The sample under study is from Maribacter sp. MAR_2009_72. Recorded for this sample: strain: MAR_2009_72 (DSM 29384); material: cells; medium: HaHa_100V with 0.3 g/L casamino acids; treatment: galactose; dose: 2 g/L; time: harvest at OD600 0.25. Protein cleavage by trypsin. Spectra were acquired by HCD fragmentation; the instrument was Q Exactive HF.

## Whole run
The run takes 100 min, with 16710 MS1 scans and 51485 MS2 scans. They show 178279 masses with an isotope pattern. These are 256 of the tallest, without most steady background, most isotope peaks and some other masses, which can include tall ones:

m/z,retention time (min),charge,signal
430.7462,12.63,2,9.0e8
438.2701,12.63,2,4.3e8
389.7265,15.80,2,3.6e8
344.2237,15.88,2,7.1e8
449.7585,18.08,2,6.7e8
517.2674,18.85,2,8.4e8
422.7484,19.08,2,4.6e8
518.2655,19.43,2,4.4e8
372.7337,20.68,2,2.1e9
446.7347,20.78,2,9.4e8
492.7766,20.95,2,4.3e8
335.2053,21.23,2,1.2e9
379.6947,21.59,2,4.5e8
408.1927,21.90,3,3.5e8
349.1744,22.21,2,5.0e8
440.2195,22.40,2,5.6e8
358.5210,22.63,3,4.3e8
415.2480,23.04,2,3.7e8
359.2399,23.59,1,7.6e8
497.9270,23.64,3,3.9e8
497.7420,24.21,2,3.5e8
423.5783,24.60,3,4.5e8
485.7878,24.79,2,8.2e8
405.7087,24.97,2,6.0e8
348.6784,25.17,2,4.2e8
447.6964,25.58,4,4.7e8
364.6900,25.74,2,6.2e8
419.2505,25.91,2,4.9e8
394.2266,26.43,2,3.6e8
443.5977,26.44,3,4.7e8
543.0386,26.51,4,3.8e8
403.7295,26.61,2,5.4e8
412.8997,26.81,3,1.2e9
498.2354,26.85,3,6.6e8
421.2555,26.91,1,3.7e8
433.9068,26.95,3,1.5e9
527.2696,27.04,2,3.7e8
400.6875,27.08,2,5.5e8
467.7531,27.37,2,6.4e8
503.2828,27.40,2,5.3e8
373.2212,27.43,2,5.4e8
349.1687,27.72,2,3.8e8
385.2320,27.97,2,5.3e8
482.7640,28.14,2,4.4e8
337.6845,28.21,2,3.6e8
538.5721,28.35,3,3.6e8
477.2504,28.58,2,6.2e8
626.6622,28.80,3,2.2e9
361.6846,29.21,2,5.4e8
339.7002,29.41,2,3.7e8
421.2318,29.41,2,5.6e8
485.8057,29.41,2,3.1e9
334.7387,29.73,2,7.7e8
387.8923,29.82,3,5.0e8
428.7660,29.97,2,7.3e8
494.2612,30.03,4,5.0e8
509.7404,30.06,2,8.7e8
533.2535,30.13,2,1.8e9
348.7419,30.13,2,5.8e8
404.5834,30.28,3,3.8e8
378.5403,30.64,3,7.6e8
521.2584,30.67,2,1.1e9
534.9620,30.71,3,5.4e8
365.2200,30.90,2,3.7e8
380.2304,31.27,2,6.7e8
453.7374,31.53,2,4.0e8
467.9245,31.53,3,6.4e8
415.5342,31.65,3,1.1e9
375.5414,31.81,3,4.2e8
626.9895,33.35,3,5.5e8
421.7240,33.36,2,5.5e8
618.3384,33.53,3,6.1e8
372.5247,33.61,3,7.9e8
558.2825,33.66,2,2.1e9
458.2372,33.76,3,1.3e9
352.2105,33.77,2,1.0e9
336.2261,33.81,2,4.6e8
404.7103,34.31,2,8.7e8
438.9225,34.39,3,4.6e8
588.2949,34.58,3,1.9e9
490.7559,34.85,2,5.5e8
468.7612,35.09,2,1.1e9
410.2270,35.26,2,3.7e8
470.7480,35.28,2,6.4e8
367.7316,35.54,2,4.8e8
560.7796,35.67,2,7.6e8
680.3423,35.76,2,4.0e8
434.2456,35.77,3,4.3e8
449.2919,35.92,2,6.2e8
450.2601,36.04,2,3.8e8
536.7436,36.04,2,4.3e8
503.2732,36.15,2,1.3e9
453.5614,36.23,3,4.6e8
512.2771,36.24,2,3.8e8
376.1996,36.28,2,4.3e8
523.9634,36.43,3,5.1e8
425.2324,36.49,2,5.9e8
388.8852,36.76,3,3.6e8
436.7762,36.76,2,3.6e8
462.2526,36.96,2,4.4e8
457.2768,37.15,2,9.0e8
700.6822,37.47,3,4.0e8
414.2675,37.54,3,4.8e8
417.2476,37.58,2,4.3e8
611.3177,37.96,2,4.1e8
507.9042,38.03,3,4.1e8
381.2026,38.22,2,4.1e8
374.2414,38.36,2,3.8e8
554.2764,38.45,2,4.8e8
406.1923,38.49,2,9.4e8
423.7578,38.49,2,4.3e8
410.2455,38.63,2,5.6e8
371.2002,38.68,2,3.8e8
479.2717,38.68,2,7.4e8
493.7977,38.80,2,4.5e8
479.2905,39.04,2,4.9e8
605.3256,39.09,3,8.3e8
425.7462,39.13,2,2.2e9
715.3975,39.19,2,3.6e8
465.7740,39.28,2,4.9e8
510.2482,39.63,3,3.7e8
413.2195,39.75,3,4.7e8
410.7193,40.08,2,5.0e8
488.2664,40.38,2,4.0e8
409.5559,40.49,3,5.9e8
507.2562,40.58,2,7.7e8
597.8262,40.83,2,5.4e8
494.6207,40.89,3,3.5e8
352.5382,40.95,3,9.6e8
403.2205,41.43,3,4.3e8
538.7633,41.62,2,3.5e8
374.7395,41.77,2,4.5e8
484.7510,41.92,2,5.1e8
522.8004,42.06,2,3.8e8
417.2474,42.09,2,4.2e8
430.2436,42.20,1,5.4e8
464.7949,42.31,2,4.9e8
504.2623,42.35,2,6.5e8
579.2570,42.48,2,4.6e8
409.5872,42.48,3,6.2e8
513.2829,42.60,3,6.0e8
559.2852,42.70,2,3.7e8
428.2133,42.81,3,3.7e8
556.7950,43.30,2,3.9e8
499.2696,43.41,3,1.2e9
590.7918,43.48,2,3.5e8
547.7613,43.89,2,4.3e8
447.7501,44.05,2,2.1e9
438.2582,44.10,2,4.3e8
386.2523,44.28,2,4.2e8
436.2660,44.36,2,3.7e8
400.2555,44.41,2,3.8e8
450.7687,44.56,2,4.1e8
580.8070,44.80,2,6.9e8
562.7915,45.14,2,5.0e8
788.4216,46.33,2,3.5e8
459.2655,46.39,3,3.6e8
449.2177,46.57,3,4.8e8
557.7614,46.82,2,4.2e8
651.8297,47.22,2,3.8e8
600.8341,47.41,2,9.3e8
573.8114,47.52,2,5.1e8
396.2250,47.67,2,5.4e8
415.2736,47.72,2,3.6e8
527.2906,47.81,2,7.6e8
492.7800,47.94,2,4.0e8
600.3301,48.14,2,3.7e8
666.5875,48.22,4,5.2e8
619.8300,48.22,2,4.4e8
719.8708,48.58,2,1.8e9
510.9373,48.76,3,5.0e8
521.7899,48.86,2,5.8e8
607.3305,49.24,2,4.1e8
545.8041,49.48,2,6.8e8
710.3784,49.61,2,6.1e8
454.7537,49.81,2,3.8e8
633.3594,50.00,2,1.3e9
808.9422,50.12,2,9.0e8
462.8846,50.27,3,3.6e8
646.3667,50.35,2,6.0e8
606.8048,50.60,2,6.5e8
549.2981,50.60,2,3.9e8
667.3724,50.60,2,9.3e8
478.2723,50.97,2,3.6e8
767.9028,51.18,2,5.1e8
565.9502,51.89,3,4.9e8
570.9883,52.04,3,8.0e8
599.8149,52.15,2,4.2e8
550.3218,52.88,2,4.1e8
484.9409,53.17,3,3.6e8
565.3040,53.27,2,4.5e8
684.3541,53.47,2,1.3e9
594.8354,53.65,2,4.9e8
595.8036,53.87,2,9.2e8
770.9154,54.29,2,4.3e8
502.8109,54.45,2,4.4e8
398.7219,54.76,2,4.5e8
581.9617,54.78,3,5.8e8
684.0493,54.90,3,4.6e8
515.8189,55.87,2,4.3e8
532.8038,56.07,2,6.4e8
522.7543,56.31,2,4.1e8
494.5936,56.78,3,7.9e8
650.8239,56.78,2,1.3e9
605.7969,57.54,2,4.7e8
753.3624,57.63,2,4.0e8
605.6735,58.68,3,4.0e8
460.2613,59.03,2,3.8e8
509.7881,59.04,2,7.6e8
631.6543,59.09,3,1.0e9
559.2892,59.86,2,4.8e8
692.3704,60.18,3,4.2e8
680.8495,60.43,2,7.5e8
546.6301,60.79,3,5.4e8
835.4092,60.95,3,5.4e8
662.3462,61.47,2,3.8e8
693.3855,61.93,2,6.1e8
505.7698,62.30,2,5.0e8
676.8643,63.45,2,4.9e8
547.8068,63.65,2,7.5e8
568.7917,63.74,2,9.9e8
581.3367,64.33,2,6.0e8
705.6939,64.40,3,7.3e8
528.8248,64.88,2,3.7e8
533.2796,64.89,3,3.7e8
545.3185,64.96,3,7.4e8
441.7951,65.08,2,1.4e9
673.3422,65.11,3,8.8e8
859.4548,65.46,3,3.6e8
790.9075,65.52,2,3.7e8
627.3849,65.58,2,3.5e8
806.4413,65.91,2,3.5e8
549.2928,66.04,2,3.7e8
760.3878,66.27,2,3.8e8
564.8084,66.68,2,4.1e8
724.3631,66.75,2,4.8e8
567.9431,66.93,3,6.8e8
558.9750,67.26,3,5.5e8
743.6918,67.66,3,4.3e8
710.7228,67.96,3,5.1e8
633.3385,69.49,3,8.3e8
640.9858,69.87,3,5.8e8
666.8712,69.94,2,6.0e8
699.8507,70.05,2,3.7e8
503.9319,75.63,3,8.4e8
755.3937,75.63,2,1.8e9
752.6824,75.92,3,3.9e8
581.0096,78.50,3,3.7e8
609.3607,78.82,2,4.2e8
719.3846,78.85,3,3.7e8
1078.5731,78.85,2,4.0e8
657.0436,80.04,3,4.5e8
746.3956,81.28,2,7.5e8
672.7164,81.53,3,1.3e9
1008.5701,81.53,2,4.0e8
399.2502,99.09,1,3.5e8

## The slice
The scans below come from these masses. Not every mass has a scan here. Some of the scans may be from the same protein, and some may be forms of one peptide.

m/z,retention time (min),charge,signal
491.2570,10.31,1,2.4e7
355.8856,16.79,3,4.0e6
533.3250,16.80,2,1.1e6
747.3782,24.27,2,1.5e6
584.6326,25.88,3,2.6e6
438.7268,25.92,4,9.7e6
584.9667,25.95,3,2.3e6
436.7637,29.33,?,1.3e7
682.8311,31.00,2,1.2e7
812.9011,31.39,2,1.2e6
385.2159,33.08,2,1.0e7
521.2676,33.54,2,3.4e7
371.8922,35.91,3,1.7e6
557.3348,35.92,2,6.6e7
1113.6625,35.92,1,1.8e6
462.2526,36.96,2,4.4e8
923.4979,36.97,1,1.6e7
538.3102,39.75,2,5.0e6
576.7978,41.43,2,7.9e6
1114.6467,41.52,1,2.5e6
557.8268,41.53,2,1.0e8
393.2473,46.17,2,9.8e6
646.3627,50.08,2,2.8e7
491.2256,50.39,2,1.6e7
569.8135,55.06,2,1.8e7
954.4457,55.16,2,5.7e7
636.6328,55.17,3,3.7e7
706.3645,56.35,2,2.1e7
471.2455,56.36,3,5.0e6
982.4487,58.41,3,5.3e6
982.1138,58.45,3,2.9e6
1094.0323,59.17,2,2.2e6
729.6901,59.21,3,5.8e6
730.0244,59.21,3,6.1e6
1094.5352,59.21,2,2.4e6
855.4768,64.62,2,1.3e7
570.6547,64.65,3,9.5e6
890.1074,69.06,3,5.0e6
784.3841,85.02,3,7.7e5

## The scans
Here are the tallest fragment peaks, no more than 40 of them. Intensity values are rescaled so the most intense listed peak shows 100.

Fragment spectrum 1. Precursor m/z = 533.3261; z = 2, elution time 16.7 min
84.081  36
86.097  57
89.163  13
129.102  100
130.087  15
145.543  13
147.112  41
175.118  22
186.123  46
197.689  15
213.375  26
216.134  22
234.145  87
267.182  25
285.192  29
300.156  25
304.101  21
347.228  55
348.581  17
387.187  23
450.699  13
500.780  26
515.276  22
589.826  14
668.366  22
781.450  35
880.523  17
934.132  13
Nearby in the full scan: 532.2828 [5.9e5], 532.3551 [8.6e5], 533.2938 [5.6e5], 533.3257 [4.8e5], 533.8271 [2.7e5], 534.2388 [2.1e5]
Annotated peaks:
147.112	y1 +K
668.366	y6
781.450	y7 +I
880.523	y8 +V
186.123	b2 +GK
285.192	b3 +V
129.102	y1-H2O
130.087	y1-NH3
267.182	b3-H2O
84.081	immonium K-NH3
86.097	immonium L/I
Top candidate: GKVIVDGHLK
Est. probability: 85%

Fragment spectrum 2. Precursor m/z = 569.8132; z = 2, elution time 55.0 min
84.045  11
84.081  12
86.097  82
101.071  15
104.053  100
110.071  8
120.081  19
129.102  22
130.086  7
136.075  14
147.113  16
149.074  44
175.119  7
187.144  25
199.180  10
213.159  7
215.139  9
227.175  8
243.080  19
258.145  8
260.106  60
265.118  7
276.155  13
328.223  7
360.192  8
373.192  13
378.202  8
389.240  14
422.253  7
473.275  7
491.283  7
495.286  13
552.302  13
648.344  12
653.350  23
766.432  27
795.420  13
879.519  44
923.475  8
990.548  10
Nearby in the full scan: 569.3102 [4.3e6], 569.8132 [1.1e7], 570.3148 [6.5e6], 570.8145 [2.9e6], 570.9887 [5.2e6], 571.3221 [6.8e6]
Annotated peaks:
147.113	y1 +K
276.155	y2 +E
389.240	y3 +I
552.302	y4 +Y
653.350	y5 +T
766.432	y6 +L
879.519	y7 +L
260.106	b2 +MQ
373.192	b3 +L
129.102	y1-H2O
130.086	y1-NH3
258.145	y2-H2O
990.548	y8-NH3
495.286	y8-H2O++
243.080	b2-NH3
187.144	internal LT-CO
199.180	internal LL-CO
215.139	internal LT
227.175	internal LL
265.118	internal TY
328.223	internal LLT
360.192	internal LTY-H2O
378.202	internal LTY
491.283	internal LLTY
84.045	immonium E-H2O
84.081	immonium K-NH3
86.097	immonium L/I
101.071	immonium Q
104.053	immonium M
136.075	immonium Y
Top candidate: MQLLTYIEK
Est. probability: 99%

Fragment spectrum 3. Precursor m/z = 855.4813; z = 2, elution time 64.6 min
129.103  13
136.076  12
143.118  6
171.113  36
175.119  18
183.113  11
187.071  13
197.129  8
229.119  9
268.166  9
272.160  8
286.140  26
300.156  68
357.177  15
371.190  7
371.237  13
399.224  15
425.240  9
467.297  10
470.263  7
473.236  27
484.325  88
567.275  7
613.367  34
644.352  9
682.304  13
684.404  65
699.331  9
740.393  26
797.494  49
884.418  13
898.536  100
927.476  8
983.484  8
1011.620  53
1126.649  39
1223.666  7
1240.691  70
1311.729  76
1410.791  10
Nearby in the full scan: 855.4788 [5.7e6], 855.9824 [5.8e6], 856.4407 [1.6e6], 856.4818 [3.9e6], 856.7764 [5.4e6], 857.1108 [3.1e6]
Annotated peaks:
175.119	y1 +R
484.325	y4 +PVL
613.367	y5 +E
684.404	y6 +A
797.494	y7 +L
898.536	y8 +T
1011.620	y9 +L
1126.649	y10 +D
1240.691	y11 +N
1311.729	y12 +A
1410.791	y13 +V
171.113	b2 +LG
300.156	b3 +E
399.224	b4 +V
470.263	b5 +A
699.331	b7 +ND
467.297	y4-NH3
1223.666	y11-NH3
567.275	b6-NH3
682.304	b7-NH3
143.118	a2
272.160	a3
187.071	internal GE
197.129	internal PV
229.119	internal EV
286.140	internal GEV
357.177	internal GEVA
Top candidate: LGEVANDLTLAEPVLR
Est. probability: 90%

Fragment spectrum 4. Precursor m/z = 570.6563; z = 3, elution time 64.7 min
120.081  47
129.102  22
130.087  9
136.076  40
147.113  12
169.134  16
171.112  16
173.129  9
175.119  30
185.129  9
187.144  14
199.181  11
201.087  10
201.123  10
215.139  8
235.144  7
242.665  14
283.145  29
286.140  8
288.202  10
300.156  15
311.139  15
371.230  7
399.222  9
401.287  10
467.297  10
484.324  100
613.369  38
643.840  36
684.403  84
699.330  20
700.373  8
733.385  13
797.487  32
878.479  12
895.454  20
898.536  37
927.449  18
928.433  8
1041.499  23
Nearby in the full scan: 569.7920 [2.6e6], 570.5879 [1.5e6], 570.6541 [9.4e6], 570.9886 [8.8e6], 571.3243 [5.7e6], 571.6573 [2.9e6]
The same neutral mass as scan 3, at another charge and at about the same time. Recurring here: scan 3's b4, b7, y1, y4, y5, y6, y7 and y8.
Annotated peaks:
175.119	y1 +R
288.202	y2 +L
484.324	y4 +PV
242.665	y4++
613.369	y5 +E
684.403	y6 +A
797.487	y7 +L
898.536	y8 +T
171.112	b2 +LG
300.156	b3 +E
399.222	b4 +V
699.330	b7 +AND
467.297	y4-NH3
895.454	b9-H2O
371.230	a4
185.129	internal LA
187.144	internal LT-CO
201.087	internal AE
215.139	internal LT
286.140	internal GEV
Top candidate: LGEVANDLTLAEPVLR
Est. probability: 90%

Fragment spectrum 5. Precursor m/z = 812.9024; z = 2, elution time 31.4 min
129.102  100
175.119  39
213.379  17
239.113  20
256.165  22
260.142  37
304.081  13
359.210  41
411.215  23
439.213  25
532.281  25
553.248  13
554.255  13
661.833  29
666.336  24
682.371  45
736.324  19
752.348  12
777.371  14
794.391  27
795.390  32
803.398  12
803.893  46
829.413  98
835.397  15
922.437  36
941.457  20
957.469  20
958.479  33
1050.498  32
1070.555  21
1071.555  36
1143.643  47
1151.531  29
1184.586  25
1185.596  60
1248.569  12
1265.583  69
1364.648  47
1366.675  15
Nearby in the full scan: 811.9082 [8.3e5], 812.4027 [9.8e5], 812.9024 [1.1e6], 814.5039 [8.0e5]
Annotated peaks:
175.119	y1 +R
736.324	y6
835.397	y7 +V
922.437	y8 +S
1050.498	y9 +Q
1151.531	y10 +T
1265.583	y11 +N
1364.648	y12 +V
260.142	b2 +MK
359.210	b3 +V
1248.569	y11-NH3
803.398	precursor-H2O++
803.893	precursor-NH3++
Top candidate: MKVNTQSVNFNADR selected as M+1
Est. probability: 99%
Source protein: Sigma-54 modulation protein (SAMN05192540_0196, A0A1H4J7M6, Maribacter dokdonensis)

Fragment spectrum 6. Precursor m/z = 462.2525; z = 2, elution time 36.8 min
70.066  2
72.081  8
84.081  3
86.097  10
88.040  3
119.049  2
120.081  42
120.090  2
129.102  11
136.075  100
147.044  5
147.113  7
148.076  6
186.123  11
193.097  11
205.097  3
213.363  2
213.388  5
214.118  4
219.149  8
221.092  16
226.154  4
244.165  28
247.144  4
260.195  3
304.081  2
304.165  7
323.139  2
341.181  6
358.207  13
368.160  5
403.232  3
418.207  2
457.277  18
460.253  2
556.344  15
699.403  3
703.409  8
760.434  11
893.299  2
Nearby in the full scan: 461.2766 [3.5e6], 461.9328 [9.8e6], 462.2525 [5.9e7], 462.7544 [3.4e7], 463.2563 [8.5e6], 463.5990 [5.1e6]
Annotated peaks:
147.113	y1 +K
244.165	y2 +P
358.207	y3 +N
457.277	y4 +V
556.344	y5 +V
703.409	y6 +F
760.434	y7 +G
221.092	b2 +YG
368.160	b3 +F
129.102	y1-H2O
226.154	y2-H2O
341.181	y3-NH3
193.097	a2
186.123	internal VN-CO
205.097	internal GF
214.118	internal VN
219.149	internal FV-CO
247.144	internal FV
304.165	internal GFV
403.232	internal GFVV
460.253	internal FVVN
70.066	immonium P
72.081	immonium V
84.081	immonium K-NH3
120.081	immonium F
136.075	immonium Y
Top candidate: YGFVVNPK
Est. probability: 99%

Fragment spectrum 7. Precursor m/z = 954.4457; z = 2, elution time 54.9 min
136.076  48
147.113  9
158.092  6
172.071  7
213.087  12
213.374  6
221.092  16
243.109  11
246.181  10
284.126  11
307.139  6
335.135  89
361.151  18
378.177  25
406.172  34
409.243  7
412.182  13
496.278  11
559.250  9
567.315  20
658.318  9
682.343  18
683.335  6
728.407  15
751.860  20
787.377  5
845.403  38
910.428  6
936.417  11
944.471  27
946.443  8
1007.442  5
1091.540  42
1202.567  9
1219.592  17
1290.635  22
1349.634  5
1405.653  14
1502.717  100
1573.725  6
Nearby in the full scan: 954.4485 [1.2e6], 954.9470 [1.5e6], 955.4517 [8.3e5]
Annotated peaks:
147.113	y1 +K
246.181	y2 +V
409.243	y3 +Y
496.278	y4 +S
567.315	y5 +A
682.343	y6 +D
845.403	y7 +Y
944.471	y8 +V
1091.540	y9 +F
1219.592	y10 +Q
1290.635	y11 +A
1405.653	y12 +D
1502.717	y13 +P
751.860	y13++
787.377	y14++ +A
221.092	b2 +YG
335.135	b3 +N
406.172	b4 +A
1202.567	y10-NH3
307.139	a3
378.177	a4
172.071	internal GN
213.087	internal PD
243.109	internal GNA
284.126	internal APD
412.182	internal PDAQ
559.250	internal PDAQF
658.318	internal PDAQFV
136.076	immonium Y
Top candidate: YGNAPDAQFVYDASYVK
Est. probability: 99%

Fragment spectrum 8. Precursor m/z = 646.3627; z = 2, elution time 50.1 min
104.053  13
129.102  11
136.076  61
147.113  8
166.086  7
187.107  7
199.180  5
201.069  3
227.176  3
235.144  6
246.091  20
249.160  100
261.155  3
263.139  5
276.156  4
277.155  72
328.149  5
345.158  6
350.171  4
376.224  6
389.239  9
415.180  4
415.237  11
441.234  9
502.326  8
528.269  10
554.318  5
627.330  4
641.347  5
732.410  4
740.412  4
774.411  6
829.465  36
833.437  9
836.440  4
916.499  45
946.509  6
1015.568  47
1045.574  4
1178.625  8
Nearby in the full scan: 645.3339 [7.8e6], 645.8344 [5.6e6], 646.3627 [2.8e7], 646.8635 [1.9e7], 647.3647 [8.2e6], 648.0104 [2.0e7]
Annotated peaks:
147.113	y1 +K
276.156	y2 +E
389.239	y3 +I
502.326	y4 +I
732.410	y6 +TE
829.465	y7 +P
415.237	y7++
916.499	y8 +S
1015.568	y9 +V
1178.625	y10 +Y
277.155	b2 +IY
376.224	b3 +V
129.102	y1-H2O
249.160	a2
187.107	internal VS
199.180	internal II-CO
227.176	internal II
235.144	internal YV-CO
263.139	internal YV
328.149	internal PTE
350.171	internal YVS
415.180	internal SPTE
441.234	internal PTEI
554.318	internal PTEII
136.076	immonium Y
Top candidate: IYVSPTEIIEK
Est. probability: 99%

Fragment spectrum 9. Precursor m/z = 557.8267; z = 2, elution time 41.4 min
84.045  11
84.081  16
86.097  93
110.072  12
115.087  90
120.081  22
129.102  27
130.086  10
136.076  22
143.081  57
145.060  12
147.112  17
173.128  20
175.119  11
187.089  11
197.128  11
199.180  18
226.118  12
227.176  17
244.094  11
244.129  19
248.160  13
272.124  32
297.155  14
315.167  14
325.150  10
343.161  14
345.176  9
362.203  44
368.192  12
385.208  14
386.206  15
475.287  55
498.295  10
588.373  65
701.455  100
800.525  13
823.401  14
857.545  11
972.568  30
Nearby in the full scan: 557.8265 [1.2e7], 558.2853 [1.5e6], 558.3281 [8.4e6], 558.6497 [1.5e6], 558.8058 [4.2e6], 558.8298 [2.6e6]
Annotated peaks:
147.112	y1 +K
248.160	y2 +T
362.203	y3 +N
475.287	y4 +I
588.373	y5 +I
701.455	y6 +I
800.525	y7 +V
857.545	y8 +G
972.568	y9 +N[+0.9840]
143.081	b2 +AA
129.102	y1-H2O
130.086	y1-NH3
345.176	y3-NH3
115.087	a2
199.180	internal II-CO
227.176	internal II
244.094	internal AN[+0.9840]G
272.124	internal N[+0.9840]GV
343.161	internal AN[+0.9840]GV
385.208	internal N[+0.9840]GVI
84.081	immonium K-NH3
86.097	immonium L/I
Top candidate: AAN[+0.9840]GVIIINTK
Est. probability: 99%

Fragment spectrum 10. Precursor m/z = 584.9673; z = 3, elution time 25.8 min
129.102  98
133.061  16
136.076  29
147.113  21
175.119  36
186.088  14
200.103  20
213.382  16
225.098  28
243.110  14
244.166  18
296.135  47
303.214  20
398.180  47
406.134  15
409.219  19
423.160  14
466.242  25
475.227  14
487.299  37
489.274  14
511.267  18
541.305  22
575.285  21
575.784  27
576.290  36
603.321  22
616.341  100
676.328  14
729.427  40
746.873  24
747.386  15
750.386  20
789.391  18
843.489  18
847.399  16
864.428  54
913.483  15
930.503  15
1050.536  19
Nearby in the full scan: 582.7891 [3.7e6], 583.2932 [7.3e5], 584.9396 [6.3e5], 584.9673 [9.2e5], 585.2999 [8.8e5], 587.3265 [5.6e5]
Annotated peaks:
147.113	y1 +K
303.214	y2 +R
489.274	y4 +AD
603.321	y5 +N
750.386	y6 +F
864.428	y7 +N
1050.536	y9 +SV
746.873	y13++
789.391	b7
575.285	b10++ +VNF
129.102	y1-H2O
847.399	y7-NH3
475.227	internal VNFN
575.784	b10++ iso1
576.290	b10++ iso2
Top candidate: MKVNTQSVNFNADRK selected as M+1
Est. probability: 99%
Source protein: Sigma-54 modulation protein (SAMN05192540_0196, A0A1H4J7M6, Maribacter dokdonensis)

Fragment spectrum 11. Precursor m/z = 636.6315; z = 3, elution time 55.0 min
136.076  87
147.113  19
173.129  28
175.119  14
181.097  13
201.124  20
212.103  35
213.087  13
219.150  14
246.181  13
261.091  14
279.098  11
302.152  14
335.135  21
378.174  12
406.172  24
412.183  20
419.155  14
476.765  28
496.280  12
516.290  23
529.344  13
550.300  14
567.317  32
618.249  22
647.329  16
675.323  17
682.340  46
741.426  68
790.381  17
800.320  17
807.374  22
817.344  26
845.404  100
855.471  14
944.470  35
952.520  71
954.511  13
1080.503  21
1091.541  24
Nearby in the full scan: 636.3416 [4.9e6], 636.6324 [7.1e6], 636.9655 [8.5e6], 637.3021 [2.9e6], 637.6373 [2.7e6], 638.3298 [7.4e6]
The same neutral mass as scan 7, in a different charge state and at about the same time. Shared peaks include that scan's y1, y2, y4, y5, y6, y7, y8 and y9.
Annotated peaks:
147.113	y1 +K
246.181	y2 +V
496.280	y4 +SY
567.317	y5 +A
682.340	y6 +D
845.404	y7 +Y
944.470	y8 +V
1091.541	y9 +F
335.135	b3 +YGN
406.172	b4 +A
618.249	b6 +PD
817.344	b8 +AQ
800.320	b8-NH3
213.087	internal PD
279.098	internal YD
412.183	internal PDAQ
136.076	immonium Y
Top candidate: YGNAPDAQFVYDASYVK
Est. probability: 99%
Probably co-isolated: ATFPNPDQILR, charge 2, m/z 636.34; its peaks: y1 175.119, y4 529.344, y6 741.426, y7 855.471, y8 952.520

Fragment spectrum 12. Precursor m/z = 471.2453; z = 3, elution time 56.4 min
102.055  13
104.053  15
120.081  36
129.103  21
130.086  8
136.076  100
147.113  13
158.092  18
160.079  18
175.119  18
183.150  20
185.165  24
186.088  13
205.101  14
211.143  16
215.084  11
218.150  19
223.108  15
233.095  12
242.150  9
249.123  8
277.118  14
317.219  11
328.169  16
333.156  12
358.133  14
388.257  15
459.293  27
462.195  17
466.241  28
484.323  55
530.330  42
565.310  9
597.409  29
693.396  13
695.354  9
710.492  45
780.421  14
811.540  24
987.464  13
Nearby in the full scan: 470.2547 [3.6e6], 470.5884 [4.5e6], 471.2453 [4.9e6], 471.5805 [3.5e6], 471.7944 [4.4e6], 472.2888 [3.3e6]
Annotated peaks:
147.113	y1 +K
218.150	y2 +A
317.219	y3 +V
388.257	y4 +A
459.293	y5 +A
530.330	y6 +A
693.396	y7 +Y
780.421	y8 +S
186.088	b2 +NA
333.156	b3 +F
462.195	b4 +E
129.103	y1-H2O
130.086	y1-NH3
158.092	a2
242.150	internal AAV
249.123	internal FE-CO
277.118	internal FE
102.055	immonium E
120.081	immonium F
136.076	immonium Y
Top candidate: NAFEVASYAAAVAK
Est. probability: 99%

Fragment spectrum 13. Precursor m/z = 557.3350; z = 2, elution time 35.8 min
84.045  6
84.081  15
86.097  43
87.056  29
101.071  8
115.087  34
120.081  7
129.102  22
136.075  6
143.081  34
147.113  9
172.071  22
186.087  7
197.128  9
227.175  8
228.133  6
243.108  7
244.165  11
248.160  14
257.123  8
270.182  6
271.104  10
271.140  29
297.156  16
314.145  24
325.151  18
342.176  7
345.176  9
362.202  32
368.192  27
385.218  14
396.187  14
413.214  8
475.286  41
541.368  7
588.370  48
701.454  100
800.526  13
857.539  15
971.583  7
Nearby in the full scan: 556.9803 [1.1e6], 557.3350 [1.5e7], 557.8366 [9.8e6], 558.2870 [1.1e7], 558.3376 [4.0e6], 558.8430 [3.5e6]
Against scan 9, the neutral mass is about 0.98 Da lighter. Recurring here: that scan's y1, y2, y3, y4, y5, y6, y7 and y8. Shifted by that mass: that scan's y9 to 971.583.
Annotated peaks:
147.113	y1 +K
248.160	y2 +T
362.202	y3 +N
475.286	y4 +I
588.370	y5 +I
701.454	y6 +I
800.526	y7 +V
857.539	y8 +G
971.583	y9 +N
143.081	b2 +AA
257.123	b3 +N
314.145	b4 +G
413.214	b5 +V
129.102	y1-H2O
345.176	y3-NH3
396.187	b5-NH3
115.087	a2
385.218	a5
172.071	internal NG
186.087	internal AN
227.175	internal II
228.133	internal IN
243.108	internal ANG
270.182	internal GVI
271.140	internal NGV
342.176	internal ANGV
84.081	immonium K-NH3
86.097	immonium L/I
87.056	immonium N
Top candidate: AANGVIIINTK
Est. probability: 99%

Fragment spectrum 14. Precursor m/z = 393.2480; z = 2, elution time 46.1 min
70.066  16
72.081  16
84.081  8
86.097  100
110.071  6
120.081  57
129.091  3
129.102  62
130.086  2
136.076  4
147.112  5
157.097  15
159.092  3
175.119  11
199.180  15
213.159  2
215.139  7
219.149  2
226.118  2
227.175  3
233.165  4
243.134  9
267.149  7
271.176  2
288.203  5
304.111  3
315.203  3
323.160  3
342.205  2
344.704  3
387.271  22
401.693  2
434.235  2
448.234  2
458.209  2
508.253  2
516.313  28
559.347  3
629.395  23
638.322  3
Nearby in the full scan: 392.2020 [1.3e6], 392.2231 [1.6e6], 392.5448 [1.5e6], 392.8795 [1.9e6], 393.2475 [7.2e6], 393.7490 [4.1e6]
Annotated peaks: nothing assigned
Top candidate: unidentified

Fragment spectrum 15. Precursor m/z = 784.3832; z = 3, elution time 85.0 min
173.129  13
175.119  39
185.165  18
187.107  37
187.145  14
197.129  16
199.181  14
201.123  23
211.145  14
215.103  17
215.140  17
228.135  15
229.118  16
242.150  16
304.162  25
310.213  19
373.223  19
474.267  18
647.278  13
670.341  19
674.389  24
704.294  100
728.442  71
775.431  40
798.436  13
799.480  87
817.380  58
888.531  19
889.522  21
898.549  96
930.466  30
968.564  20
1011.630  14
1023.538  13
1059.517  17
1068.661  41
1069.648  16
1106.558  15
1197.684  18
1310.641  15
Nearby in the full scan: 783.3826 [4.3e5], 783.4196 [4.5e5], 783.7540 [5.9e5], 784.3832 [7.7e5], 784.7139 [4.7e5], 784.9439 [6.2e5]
Annotated peaks:
175.119	y1 +R
304.162	y2 +E
647.278	y5 +NND
704.294	y6 +G
817.380	y7 +L
930.466	y8 +L
1059.517	y9 +E
215.103	b2 +DV
798.436	b8
187.107	a2
Top candidate: DVQGTLIAMFTNELLGNNDER selected as M+1
Est. probability: 85%

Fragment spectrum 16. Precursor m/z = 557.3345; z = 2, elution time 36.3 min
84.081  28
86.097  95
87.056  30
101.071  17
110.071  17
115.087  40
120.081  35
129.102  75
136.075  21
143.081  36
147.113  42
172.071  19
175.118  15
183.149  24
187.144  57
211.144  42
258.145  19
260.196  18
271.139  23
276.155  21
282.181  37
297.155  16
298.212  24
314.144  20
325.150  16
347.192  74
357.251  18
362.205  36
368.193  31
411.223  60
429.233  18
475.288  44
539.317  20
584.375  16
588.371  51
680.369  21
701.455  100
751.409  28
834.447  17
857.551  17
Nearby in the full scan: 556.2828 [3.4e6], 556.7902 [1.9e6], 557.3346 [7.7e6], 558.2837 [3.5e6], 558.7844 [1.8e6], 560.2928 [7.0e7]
The same precursor as scan 13. The peaks in common include that scan's b2, b4, y1, y3, y4, y5, y6 and y8.
Annotated peaks:
147.113	y1 +K
362.205	y3 +NT
475.288	y4 +I
588.371	y5 +I
701.455	y6 +I
857.551	y8 +GV
143.081	b2 +AA
314.144	b4 +NG
129.102	y1-H2O
115.087	a2
271.139	internal NGV
84.081	immonium K-NH3
86.097	immonium L/I
87.056	immonium N
Top candidate: AANGVIIINTK
Est. probability: 99%

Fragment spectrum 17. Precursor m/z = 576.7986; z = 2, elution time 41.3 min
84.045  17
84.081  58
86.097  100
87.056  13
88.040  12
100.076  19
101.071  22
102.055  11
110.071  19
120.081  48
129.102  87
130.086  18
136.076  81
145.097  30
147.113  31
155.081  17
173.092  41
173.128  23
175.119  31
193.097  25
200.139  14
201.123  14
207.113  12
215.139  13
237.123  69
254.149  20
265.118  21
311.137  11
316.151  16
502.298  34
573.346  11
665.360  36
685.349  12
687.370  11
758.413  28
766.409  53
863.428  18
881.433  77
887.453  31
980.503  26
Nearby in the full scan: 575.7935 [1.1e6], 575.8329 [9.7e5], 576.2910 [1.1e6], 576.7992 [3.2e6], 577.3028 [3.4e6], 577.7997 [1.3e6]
Annotated peaks:
175.119	y1 +R
502.298	y4 +AE[+14.0157]L
665.360	y5 +Y
766.409	y6 +T
881.433	y7 +D
980.503	y8 +V
173.092	b2 +AT
863.428	y7-H2O
155.081	b2-H2O
254.149	b3-H2O
145.097	a2
173.128	internal TV-CO
201.123	internal TV
237.123	internal TY-CO
265.118	internal TY
316.151	internal TVD
86.097	immonium L/I
88.040	immonium D
136.076	immonium Y
Top candidate: ATVDTYAE[+14.0157]LR
Est. probability: 85%

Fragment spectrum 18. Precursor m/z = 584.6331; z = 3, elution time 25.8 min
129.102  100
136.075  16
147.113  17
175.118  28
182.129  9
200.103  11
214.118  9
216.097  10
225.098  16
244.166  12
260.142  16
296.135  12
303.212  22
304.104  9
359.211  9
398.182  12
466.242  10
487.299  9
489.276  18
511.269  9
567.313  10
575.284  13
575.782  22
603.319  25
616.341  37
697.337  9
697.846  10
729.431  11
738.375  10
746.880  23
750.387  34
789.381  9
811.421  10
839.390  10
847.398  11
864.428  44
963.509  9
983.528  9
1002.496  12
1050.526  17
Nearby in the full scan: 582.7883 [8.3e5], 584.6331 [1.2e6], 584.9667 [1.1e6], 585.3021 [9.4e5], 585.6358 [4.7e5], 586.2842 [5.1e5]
Annotated peaks:
147.113	y1 +K
303.212	y2 +R
489.276	y4 +AD
603.319	y5 +N
750.387	y6 +F
864.428	y7 +N
963.509	y8 +V
1050.526	y9 +S
697.337	y12++ +NTQ
746.880	y13++ +V
260.142	b2 +MK
359.211	b3 +V
789.381	b7
1002.496	b9 +VN
575.284	b10++ +F
129.102	y1-H2O
847.398	y7-NH3
738.375	y13-NH3++
214.118	internal VN
216.097	internal NT
Top candidate: MKVNTQSVNFNADRK
Est. probability: 99%
Source protein: Sigma-54 modulation protein (SAMN05192540_0196, A0A1H4J7M6, Maribacter dokdonensis)

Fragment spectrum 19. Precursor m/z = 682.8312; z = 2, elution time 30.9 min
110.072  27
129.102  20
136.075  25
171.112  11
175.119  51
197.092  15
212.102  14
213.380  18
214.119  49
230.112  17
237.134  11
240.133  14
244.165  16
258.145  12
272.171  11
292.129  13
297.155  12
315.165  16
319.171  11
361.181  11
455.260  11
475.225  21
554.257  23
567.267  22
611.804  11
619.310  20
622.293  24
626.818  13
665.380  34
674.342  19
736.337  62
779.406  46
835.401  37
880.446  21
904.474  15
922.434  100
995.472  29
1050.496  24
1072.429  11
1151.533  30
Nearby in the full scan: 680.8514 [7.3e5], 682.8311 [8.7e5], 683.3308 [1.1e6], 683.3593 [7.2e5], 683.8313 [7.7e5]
Annotated peaks:
175.119	y1 +R
361.181	y3 +AD
475.225	y4 +N
622.293	y5 +F
736.337	y6 +N
835.401	y7 +V
922.434	y8 +S
1050.496	y9 +Q
1151.533	y10 +T
214.119	b2 +VN
315.165	b3 +T
567.267	y10-H2O++
197.092	b2-NH3
297.155	b3-H2O
212.102	internal TQ-H2O
230.112	internal TQ
Top candidate: VNTQSVNFNADR
Est. probability: 99%
Source protein: Sigma-54 modulation protein (SAMN05192540_0196, A0A1H4J7M6, Maribacter dokdonensis)

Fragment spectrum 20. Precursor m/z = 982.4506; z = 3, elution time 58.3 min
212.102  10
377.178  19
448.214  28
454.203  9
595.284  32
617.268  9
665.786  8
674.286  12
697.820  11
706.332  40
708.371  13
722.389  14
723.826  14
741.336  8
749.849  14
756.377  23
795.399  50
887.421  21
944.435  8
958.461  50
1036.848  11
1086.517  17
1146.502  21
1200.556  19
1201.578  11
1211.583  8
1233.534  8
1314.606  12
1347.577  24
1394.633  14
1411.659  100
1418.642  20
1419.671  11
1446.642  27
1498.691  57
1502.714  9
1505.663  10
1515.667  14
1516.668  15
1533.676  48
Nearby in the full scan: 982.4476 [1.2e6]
Annotated peaks:
377.178	y3 +SDR
448.214	y4 +A
595.284	y5 +F
708.371	y6 +L
795.399	y7 +S
958.461	y8 +Y
1086.517	y9 +Q
1200.556	y10 +N
1314.606	y11 +N
1411.659	y12 +P
706.332	y12++
1498.691	y13 +S
749.849	y13++
756.377	b7
887.421	b8 +M
944.435	b9 +G
1146.502	b11 +SD
1233.534	b12 +S
617.268	b12++
1347.577	b13 +N
674.286	b13++
1446.642	b14 +V
723.826	b14++
1533.676	b15 +S
1394.633	y12-NH3
697.820	y12-NH3++
741.336	y13-NH3++
1515.667	b15-H2O
1418.642	a14
212.102	internal PN
454.203	internal PNNQ
1516.668	b15-H2O iso1
Top candidate: IRGGWGEMGSDSNVSPNNQYSLFASDR selected as M+1
Est. probability: 99%

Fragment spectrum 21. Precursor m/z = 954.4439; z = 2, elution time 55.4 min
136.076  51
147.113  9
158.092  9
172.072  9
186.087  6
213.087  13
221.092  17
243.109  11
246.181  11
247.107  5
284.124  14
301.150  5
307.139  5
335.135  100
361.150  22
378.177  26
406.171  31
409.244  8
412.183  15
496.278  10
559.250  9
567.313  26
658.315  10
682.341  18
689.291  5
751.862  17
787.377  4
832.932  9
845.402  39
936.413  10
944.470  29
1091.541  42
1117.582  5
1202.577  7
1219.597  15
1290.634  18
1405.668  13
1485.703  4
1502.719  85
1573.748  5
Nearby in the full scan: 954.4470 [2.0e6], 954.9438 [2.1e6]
The same neutral mass as scan 11, at another charge and at about the same time. Recurring here: scan 11's y1, y2, y4, y5, y6, y7, y8 and y9.
Annotated peaks:
147.113	y1 +K
246.181	y2 +V
409.244	y3 +Y
496.278	y4 +S
567.313	y5 +A
682.341	y6 +D
845.402	y7 +Y
944.470	y8 +V
1091.541	y9 +F
1219.597	y10 +Q
1290.634	y11 +A
1405.668	y12 +D
1502.719	y13 +P
751.862	y13++
1573.748	y14 +A
787.377	y14++
221.092	b2 +YG
335.135	b3 +N
406.171	b4 +A
689.291	b7 +PDA
1202.577	y10-NH3
307.139	a3
378.177	a4
158.092	internal NA-CO
172.072	internal GN
186.087	internal NA
213.087	internal PD
243.109	internal GNA
284.124	internal APD
412.183	internal PDAQ
559.250	internal PDAQF
658.315	internal PDAQFV
136.076	immonium Y
Top candidate: YGNAPDAQFVYDASYVK
Est. probability: 99%

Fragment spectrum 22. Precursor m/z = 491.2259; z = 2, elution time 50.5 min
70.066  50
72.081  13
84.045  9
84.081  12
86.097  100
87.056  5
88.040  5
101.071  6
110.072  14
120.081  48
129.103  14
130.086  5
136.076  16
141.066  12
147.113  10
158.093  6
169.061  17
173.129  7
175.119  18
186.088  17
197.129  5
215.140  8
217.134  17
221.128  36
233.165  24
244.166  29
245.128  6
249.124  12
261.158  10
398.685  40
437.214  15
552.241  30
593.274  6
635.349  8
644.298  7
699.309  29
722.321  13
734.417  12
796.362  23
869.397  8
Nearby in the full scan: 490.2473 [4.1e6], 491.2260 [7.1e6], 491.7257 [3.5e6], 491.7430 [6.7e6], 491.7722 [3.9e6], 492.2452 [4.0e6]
Annotated peaks:
175.119	y1 +R
437.214	y3 +FD
552.241	y4 +D
699.309	y5 +F
796.362	y6 +P
398.685	y6++
186.088	b2 +AN
169.061	b2-NH3
158.093	a2
217.134	internal PF-CO
245.128	internal PF
70.066	immonium P
87.056	immonium N
88.040	immonium D
120.081	immonium F
Top candidate: ANPFDFDR
Est. probability: 99%
Source protein: Adhesin domain-containing protein (SAMN05192545_1522, A0ABY0UDM4, Maribacter dokdonensis)

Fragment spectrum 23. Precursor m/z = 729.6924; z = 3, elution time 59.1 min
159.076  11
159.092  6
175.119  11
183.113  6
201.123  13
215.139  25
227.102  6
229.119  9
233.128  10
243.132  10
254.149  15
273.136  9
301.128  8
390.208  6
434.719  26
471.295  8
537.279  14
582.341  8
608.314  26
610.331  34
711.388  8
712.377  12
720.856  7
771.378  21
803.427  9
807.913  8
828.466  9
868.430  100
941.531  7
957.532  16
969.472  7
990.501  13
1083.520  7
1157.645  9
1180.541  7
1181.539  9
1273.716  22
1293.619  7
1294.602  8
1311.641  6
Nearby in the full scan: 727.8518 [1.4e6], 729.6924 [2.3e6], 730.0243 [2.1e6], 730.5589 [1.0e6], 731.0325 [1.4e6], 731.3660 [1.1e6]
Annotated peaks:
175.119	y1 +R
390.208	y3 +NT
537.279	y4 +F
608.314	y5 +A
771.378	y6 +Y
868.430	y7 +P
434.719	y7++
969.472	y8 +T
1083.520	y9 +N
1311.641	y11 +LD
159.076	b2 +GT
1180.541	y10-H2O
1293.619	y11-H2O
1294.602	y11-NH3
254.149	b3-H2O
183.113	internal LS-H2O
201.123	internal LS
215.139	internal TL
229.119	internal LD
1181.539	y10-H2O iso1
Top candidate: GTLSTESTVLDNTPYAFNTR
Est. probability: 99%

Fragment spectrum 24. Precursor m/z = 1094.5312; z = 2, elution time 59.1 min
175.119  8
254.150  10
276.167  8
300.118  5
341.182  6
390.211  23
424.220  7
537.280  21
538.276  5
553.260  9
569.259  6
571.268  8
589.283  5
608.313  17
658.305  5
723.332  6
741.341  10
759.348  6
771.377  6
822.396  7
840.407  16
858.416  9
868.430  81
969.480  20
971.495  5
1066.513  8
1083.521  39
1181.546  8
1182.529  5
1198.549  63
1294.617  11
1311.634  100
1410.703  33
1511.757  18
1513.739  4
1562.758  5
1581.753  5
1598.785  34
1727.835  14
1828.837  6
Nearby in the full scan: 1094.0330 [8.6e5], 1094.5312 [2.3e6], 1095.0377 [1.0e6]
Annotated peaks:
175.119	y1 +R
276.167	y2 +T
390.211	y3 +N
537.280	y4 +F
608.313	y5 +A
771.377	y6 +Y
868.430	y7 +P
969.480	y8 +T
1083.521	y9 +N
1198.549	y10 +D
1311.634	y11 +L
1410.703	y12 +V
1511.757	y13 +T
1598.785	y14 +S
1727.835	y15 +E
589.283	b6
1294.617	y11-NH3
1581.753	y14-NH3
254.150	b3-H2O
341.182	b4-H2O
571.268	b6-H2O
658.305	b7-H2O
759.348	b8-H2O
858.416	b9-H2O
971.495	b10-H2O
Top candidate: GTLSTESTVLDNTPYAFNTR selected as M+1
Est. probability: 99%

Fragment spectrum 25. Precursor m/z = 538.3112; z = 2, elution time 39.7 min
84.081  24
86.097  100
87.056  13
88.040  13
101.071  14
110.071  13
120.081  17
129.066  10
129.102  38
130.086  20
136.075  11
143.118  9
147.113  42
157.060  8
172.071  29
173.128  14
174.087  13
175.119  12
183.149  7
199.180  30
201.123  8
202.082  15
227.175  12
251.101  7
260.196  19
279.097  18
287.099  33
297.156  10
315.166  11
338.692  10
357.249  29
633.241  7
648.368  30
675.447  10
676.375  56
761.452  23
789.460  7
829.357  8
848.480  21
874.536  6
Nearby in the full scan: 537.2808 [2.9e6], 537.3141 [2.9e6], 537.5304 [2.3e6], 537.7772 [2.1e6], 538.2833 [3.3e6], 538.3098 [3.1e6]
Annotated peaks:
147.113	y1 +K
260.196	y2 +I
357.249	y3 +P
648.368	y5 +YQ
761.452	y6 +L
874.536	y7 +I
202.082	b2 +NS
315.166	b3 +I
129.102	y1-H2O
130.086	y1-NH3
297.156	b3-H2O
87.056	a1
174.087	a2
173.128	internal SI-CO
199.180	internal IL-CO
201.123	internal SI
227.175	internal IL
84.081	immonium K-NH3
86.097	immonium L/I
101.071	immonium Q
136.075	immonium Y
Top candidate: NSILYQPIK
Est. probability: 99%

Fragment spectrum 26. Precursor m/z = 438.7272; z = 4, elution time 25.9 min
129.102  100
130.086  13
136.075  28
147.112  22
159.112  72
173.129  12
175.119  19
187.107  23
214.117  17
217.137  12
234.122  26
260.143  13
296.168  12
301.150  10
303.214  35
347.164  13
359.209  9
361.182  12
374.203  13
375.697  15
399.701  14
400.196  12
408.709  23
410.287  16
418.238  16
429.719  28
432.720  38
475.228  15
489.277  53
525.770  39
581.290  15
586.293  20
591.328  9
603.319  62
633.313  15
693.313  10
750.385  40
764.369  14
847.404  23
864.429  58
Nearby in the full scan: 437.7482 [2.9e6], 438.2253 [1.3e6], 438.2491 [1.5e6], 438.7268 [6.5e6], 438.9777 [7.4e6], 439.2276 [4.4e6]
The same neutral mass as scan 18, in a different charge state and at about the same time. The peaks in common include scan 18's b2, b3, y1, y2, y4, y5, y6 and y7.
Annotated peaks:
147.112	y1 +K
303.214	y2 +R
418.238	y3 +D
489.277	y4 +A
603.319	y5 +N
750.385	y6 +F
375.697	y6++
864.429	y7 +N
432.720	y7++
525.770	y9++ +SV
260.143	b2 +MK
359.209	b3 +V
129.102	y1-H2O
130.086	y1-NH3
586.293	y5-NH3
847.404	y7-NH3
581.290	y10-NH3++
159.112	internal SV-CO
187.107	internal SV
214.117	internal VN
301.150	internal SVN
475.228	internal VNFN
Top candidate: MKVNTQSVNFNADRK
Est. probability: 99%
Source protein: Sigma-54 modulation protein (SAMN05192540_0196, A0A1H4J7M6, Maribacter dokdonensis)

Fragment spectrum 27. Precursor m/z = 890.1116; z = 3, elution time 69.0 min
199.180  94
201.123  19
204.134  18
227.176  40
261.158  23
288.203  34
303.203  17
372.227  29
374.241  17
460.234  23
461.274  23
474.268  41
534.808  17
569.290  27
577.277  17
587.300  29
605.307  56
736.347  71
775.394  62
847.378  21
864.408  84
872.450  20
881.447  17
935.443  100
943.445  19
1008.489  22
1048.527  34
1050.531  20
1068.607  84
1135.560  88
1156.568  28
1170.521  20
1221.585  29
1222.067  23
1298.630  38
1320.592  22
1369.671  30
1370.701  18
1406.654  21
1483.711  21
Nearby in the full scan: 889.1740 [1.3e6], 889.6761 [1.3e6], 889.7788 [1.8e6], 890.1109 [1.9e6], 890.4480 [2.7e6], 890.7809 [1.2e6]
Annotated peaks: nothing assigned
Top candidate: no reliable match

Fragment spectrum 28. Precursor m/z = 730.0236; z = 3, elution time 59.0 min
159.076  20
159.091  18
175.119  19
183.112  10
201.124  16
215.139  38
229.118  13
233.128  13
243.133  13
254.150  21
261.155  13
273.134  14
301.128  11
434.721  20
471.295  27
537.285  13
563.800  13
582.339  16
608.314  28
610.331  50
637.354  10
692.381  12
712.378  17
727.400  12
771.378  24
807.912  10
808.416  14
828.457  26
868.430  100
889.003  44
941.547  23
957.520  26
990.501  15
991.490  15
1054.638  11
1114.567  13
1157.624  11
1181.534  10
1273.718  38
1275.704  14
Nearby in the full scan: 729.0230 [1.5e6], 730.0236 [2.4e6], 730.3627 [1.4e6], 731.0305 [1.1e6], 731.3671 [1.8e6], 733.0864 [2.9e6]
Annotated peaks:
175.119	y1 +R
608.314	y5
771.378	y6 +Y
868.430	y7 +P
434.721	y7++
159.076	b2 +GT
1181.534	y10-NH3
254.150	b3-H2O
Top candidate: GTLSTESTVLDNTPYAFNTR selected as M+1
Est. probability: 85%

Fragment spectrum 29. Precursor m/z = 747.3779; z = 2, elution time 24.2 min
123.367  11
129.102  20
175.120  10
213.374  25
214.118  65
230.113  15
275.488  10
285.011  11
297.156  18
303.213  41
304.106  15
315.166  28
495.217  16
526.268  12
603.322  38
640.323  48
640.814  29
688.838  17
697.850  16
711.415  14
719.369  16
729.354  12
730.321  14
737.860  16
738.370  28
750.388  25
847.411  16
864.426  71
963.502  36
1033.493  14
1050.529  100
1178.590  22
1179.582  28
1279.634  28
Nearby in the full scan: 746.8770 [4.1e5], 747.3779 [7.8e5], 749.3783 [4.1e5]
Annotated peaks:
303.213	y2 +RK
603.322	y5 +NAD
750.388	y6 +F
864.426	y7 +N
963.502	y8 +V
1050.529	y9 +S
1178.590	y10 +Q
1279.634	y11 +T
640.323	y11++
214.118	b2 +VN
315.166	b3 +T
129.102	y1-H2O
847.411	y7-NH3
297.156	b3-H2O
738.370	precursor-NH3++
230.113	internal TQ
Top candidate: VNTQSVNFNADRK selected as M+1
Est. probability: 99%
Source protein: Sigma-54 modulation protein (SAMN05192540_0196, A0A1H4J7M6, Maribacter dokdonensis)

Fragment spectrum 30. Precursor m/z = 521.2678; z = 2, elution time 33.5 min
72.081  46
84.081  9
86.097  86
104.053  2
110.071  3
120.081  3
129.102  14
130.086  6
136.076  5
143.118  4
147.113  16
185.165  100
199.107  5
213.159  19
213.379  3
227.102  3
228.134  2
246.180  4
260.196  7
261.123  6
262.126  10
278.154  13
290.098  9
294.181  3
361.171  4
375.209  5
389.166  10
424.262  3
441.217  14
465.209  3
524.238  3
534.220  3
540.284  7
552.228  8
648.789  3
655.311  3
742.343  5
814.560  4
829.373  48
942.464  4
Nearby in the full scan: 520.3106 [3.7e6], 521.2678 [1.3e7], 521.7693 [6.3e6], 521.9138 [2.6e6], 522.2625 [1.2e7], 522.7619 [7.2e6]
Annotated peaks:
147.113	y1 +K
278.154	y2 +M
441.217	y3 +Y
540.284	y4 +V
655.311	y5 +D
742.343	y6 +S
829.373	y7 +S
942.464	y8 +I
213.159	b2 +VI
129.102	y1-H2O
130.086	y1-NH3
261.123	y2-NH3
185.165	a2
290.098	internal SSD
389.166	internal SSDV
72.081	immonium V
84.081	immonium K-NH3
86.097	immonium L/I
104.053	immonium M
136.076	immonium Y
Top candidate: VISSDVYMK
Est. probability: 99%
Source protein: Sigma-54 modulation protein (SAMN05192540_0196, A0A1H4J7M6, Maribacter dokdonensis)

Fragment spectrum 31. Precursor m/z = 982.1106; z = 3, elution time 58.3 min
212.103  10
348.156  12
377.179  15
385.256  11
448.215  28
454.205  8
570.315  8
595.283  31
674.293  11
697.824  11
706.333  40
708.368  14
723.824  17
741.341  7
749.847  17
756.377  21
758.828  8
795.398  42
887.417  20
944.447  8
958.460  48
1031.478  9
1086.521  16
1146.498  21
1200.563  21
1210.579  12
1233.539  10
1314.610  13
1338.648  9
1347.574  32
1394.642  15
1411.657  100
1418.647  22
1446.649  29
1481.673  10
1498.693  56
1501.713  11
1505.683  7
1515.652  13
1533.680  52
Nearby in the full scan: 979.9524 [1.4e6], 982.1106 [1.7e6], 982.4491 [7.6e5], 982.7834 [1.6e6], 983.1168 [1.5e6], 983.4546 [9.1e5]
Annotated peaks:
377.179	y3 +SDR
448.215	y4 +A
595.283	y5 +F
708.368	y6 +L
795.398	y7 +S
958.460	y8 +Y
1086.521	y9 +Q
1200.563	y10 +N
1314.610	y11 +N
1411.657	y12 +P
706.333	y12++
1498.693	y13 +S
749.847	y13++
570.315	b5
756.377	b7 +GE
887.417	b8 +M
944.447	b9 +G
1031.478	b10 +S
1146.498	b11 +D
1233.539	b12 +S
1347.574	b13 +N
674.293	b13++
1446.649	b14 +V
723.824	b14++
1533.680	b15 +S
1394.642	y12-NH3
697.824	y12-NH3++
1481.673	y13-NH3
741.341	y13-NH3++
1515.652	b15-H2O
758.828	b15-NH3++
1418.647	a14
1505.683	a15
212.103	internal PN
454.205	internal PNNQ
Top candidate: IRGGWGEMGSDSNVSPNNQYSLFASDR
Est. probability: 99%

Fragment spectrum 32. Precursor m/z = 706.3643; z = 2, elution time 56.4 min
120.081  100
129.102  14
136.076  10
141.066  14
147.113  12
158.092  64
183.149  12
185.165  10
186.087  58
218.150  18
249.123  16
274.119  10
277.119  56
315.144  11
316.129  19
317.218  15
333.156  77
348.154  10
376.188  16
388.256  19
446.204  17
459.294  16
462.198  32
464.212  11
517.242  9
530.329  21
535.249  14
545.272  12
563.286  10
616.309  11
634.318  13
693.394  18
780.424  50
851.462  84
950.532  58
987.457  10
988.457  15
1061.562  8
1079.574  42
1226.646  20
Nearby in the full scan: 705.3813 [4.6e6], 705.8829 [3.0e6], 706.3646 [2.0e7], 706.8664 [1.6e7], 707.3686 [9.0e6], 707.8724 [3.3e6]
The same neutral mass as scan 12, at another charge and at about the same time. Shared peaks include scan 12's y1, y2, y3, y4, y5, y6, y7 and y8.
Annotated peaks:
147.113	y1 +K
218.150	y2 +A
317.218	y3 +V
388.256	y4 +A
459.294	y5 +A
530.329	y6 +A
693.394	y7 +Y
780.424	y8 +S
851.462	y9 +A
950.532	y10 +V
1079.574	y11 +E
1226.646	y12 +F
186.087	b2 +NA
333.156	b3 +F
462.198	b4 +E
129.102	y1-H2O
1061.562	y11-H2O
315.144	b3-H2O
316.129	b3-NH3
158.092	a2
249.123	internal FE-CO
277.119	internal FE
348.154	internal AFE
376.188	internal FEV
120.081	immonium F
136.076	immonium Y
Top candidate: NAFEVASYAAAVAK
Est. probability: 99%

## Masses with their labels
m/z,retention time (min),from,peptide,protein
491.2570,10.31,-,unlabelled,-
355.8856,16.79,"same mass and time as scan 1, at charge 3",GKVIVDGHLK,-
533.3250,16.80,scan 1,GKVIVDGHLK,-
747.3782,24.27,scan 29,VNTQSVNFNADRK selected as M+1,Sigma-54 modulation protein (A0A1H4J7M6)
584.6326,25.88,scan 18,MKVNTQSVNFNADRK,Sigma-54 modulation protein (A0A1H4J7M6)
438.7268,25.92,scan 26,MKVNTQSVNFNADRK,Sigma-54 modulation protein (A0A1H4J7M6)
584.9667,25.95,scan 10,MKVNTQSVNFNADRK selected as M+1,Sigma-54 modulation protein (A0A1H4J7M6)
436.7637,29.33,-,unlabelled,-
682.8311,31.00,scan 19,VNTQSVNFNADR,Sigma-54 modulation protein (A0A1H4J7M6)
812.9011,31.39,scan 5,MKVNTQSVNFNADR selected as M+1,Sigma-54 modulation protein (A0A1H4J7M6)
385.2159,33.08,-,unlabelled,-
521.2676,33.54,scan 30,VISSDVYMK,Sigma-54 modulation protein (A0A1H4J7M6)
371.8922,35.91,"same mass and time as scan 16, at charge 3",AANGVIIINTK,-
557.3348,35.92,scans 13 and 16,AANGVIIINTK,-
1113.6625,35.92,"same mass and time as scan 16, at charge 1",AANGVIIINTK,-
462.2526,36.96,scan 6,YGFVVNPK,-
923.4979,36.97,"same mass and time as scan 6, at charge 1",YGFVVNPK,-
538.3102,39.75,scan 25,NSILYQPIK,-
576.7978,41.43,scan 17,ATVDTYAE[+14.0157]LR,-
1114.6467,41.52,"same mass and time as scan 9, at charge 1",AAN[+0.9840]GVIIINTK,-
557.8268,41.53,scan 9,AAN[+0.9840]GVIIINTK,-
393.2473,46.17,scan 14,unlabelled,-
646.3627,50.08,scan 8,IYVSPTEIIEK,-
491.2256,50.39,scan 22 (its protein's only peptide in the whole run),ANPFDFDR,Adhesin domain-containing protein (A0ABY0UDM4) (rests on one peptide)
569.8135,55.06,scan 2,MQLLTYIEK,-
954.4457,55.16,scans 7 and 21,YGNAPDAQFVYDASYVK,-
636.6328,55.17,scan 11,YGNAPDAQFVYDASYVK,-
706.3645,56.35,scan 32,NAFEVASYAAAVAK,-
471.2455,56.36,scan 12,NAFEVASYAAAVAK,-
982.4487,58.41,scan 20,IRGGWGEMGSDSNVSPNNQYSLFASDR selected as M+1,-
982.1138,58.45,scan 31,IRGGWGEMGSDSNVSPNNQYSLFASDR,-
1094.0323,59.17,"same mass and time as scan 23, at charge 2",GTLSTESTVLDNTPYAFNTR,-
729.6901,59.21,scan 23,GTLSTESTVLDNTPYAFNTR,-
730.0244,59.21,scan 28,GTLSTESTVLDNTPYAFNTR selected as M+1,-
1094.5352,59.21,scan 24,GTLSTESTVLDNTPYAFNTR selected as M+1,-
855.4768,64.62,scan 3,LGEVANDLTLAEPVLR,-
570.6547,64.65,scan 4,LGEVANDLTLAEPVLR,-
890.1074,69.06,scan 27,unlabelled,-
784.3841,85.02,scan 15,DVQGTLIAMFTNELLGNNDER selected as M+1,-

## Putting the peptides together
- Scans 5, 10, 18, 19, 26, 29 and 30: 5 peptides of Sigma-54 modulation protein (SAMN05192540_0196, A0A1H4J7M6, Maribacter dokdonensis). These scans cover residues 1-15 and 34-42 of its 100 residues.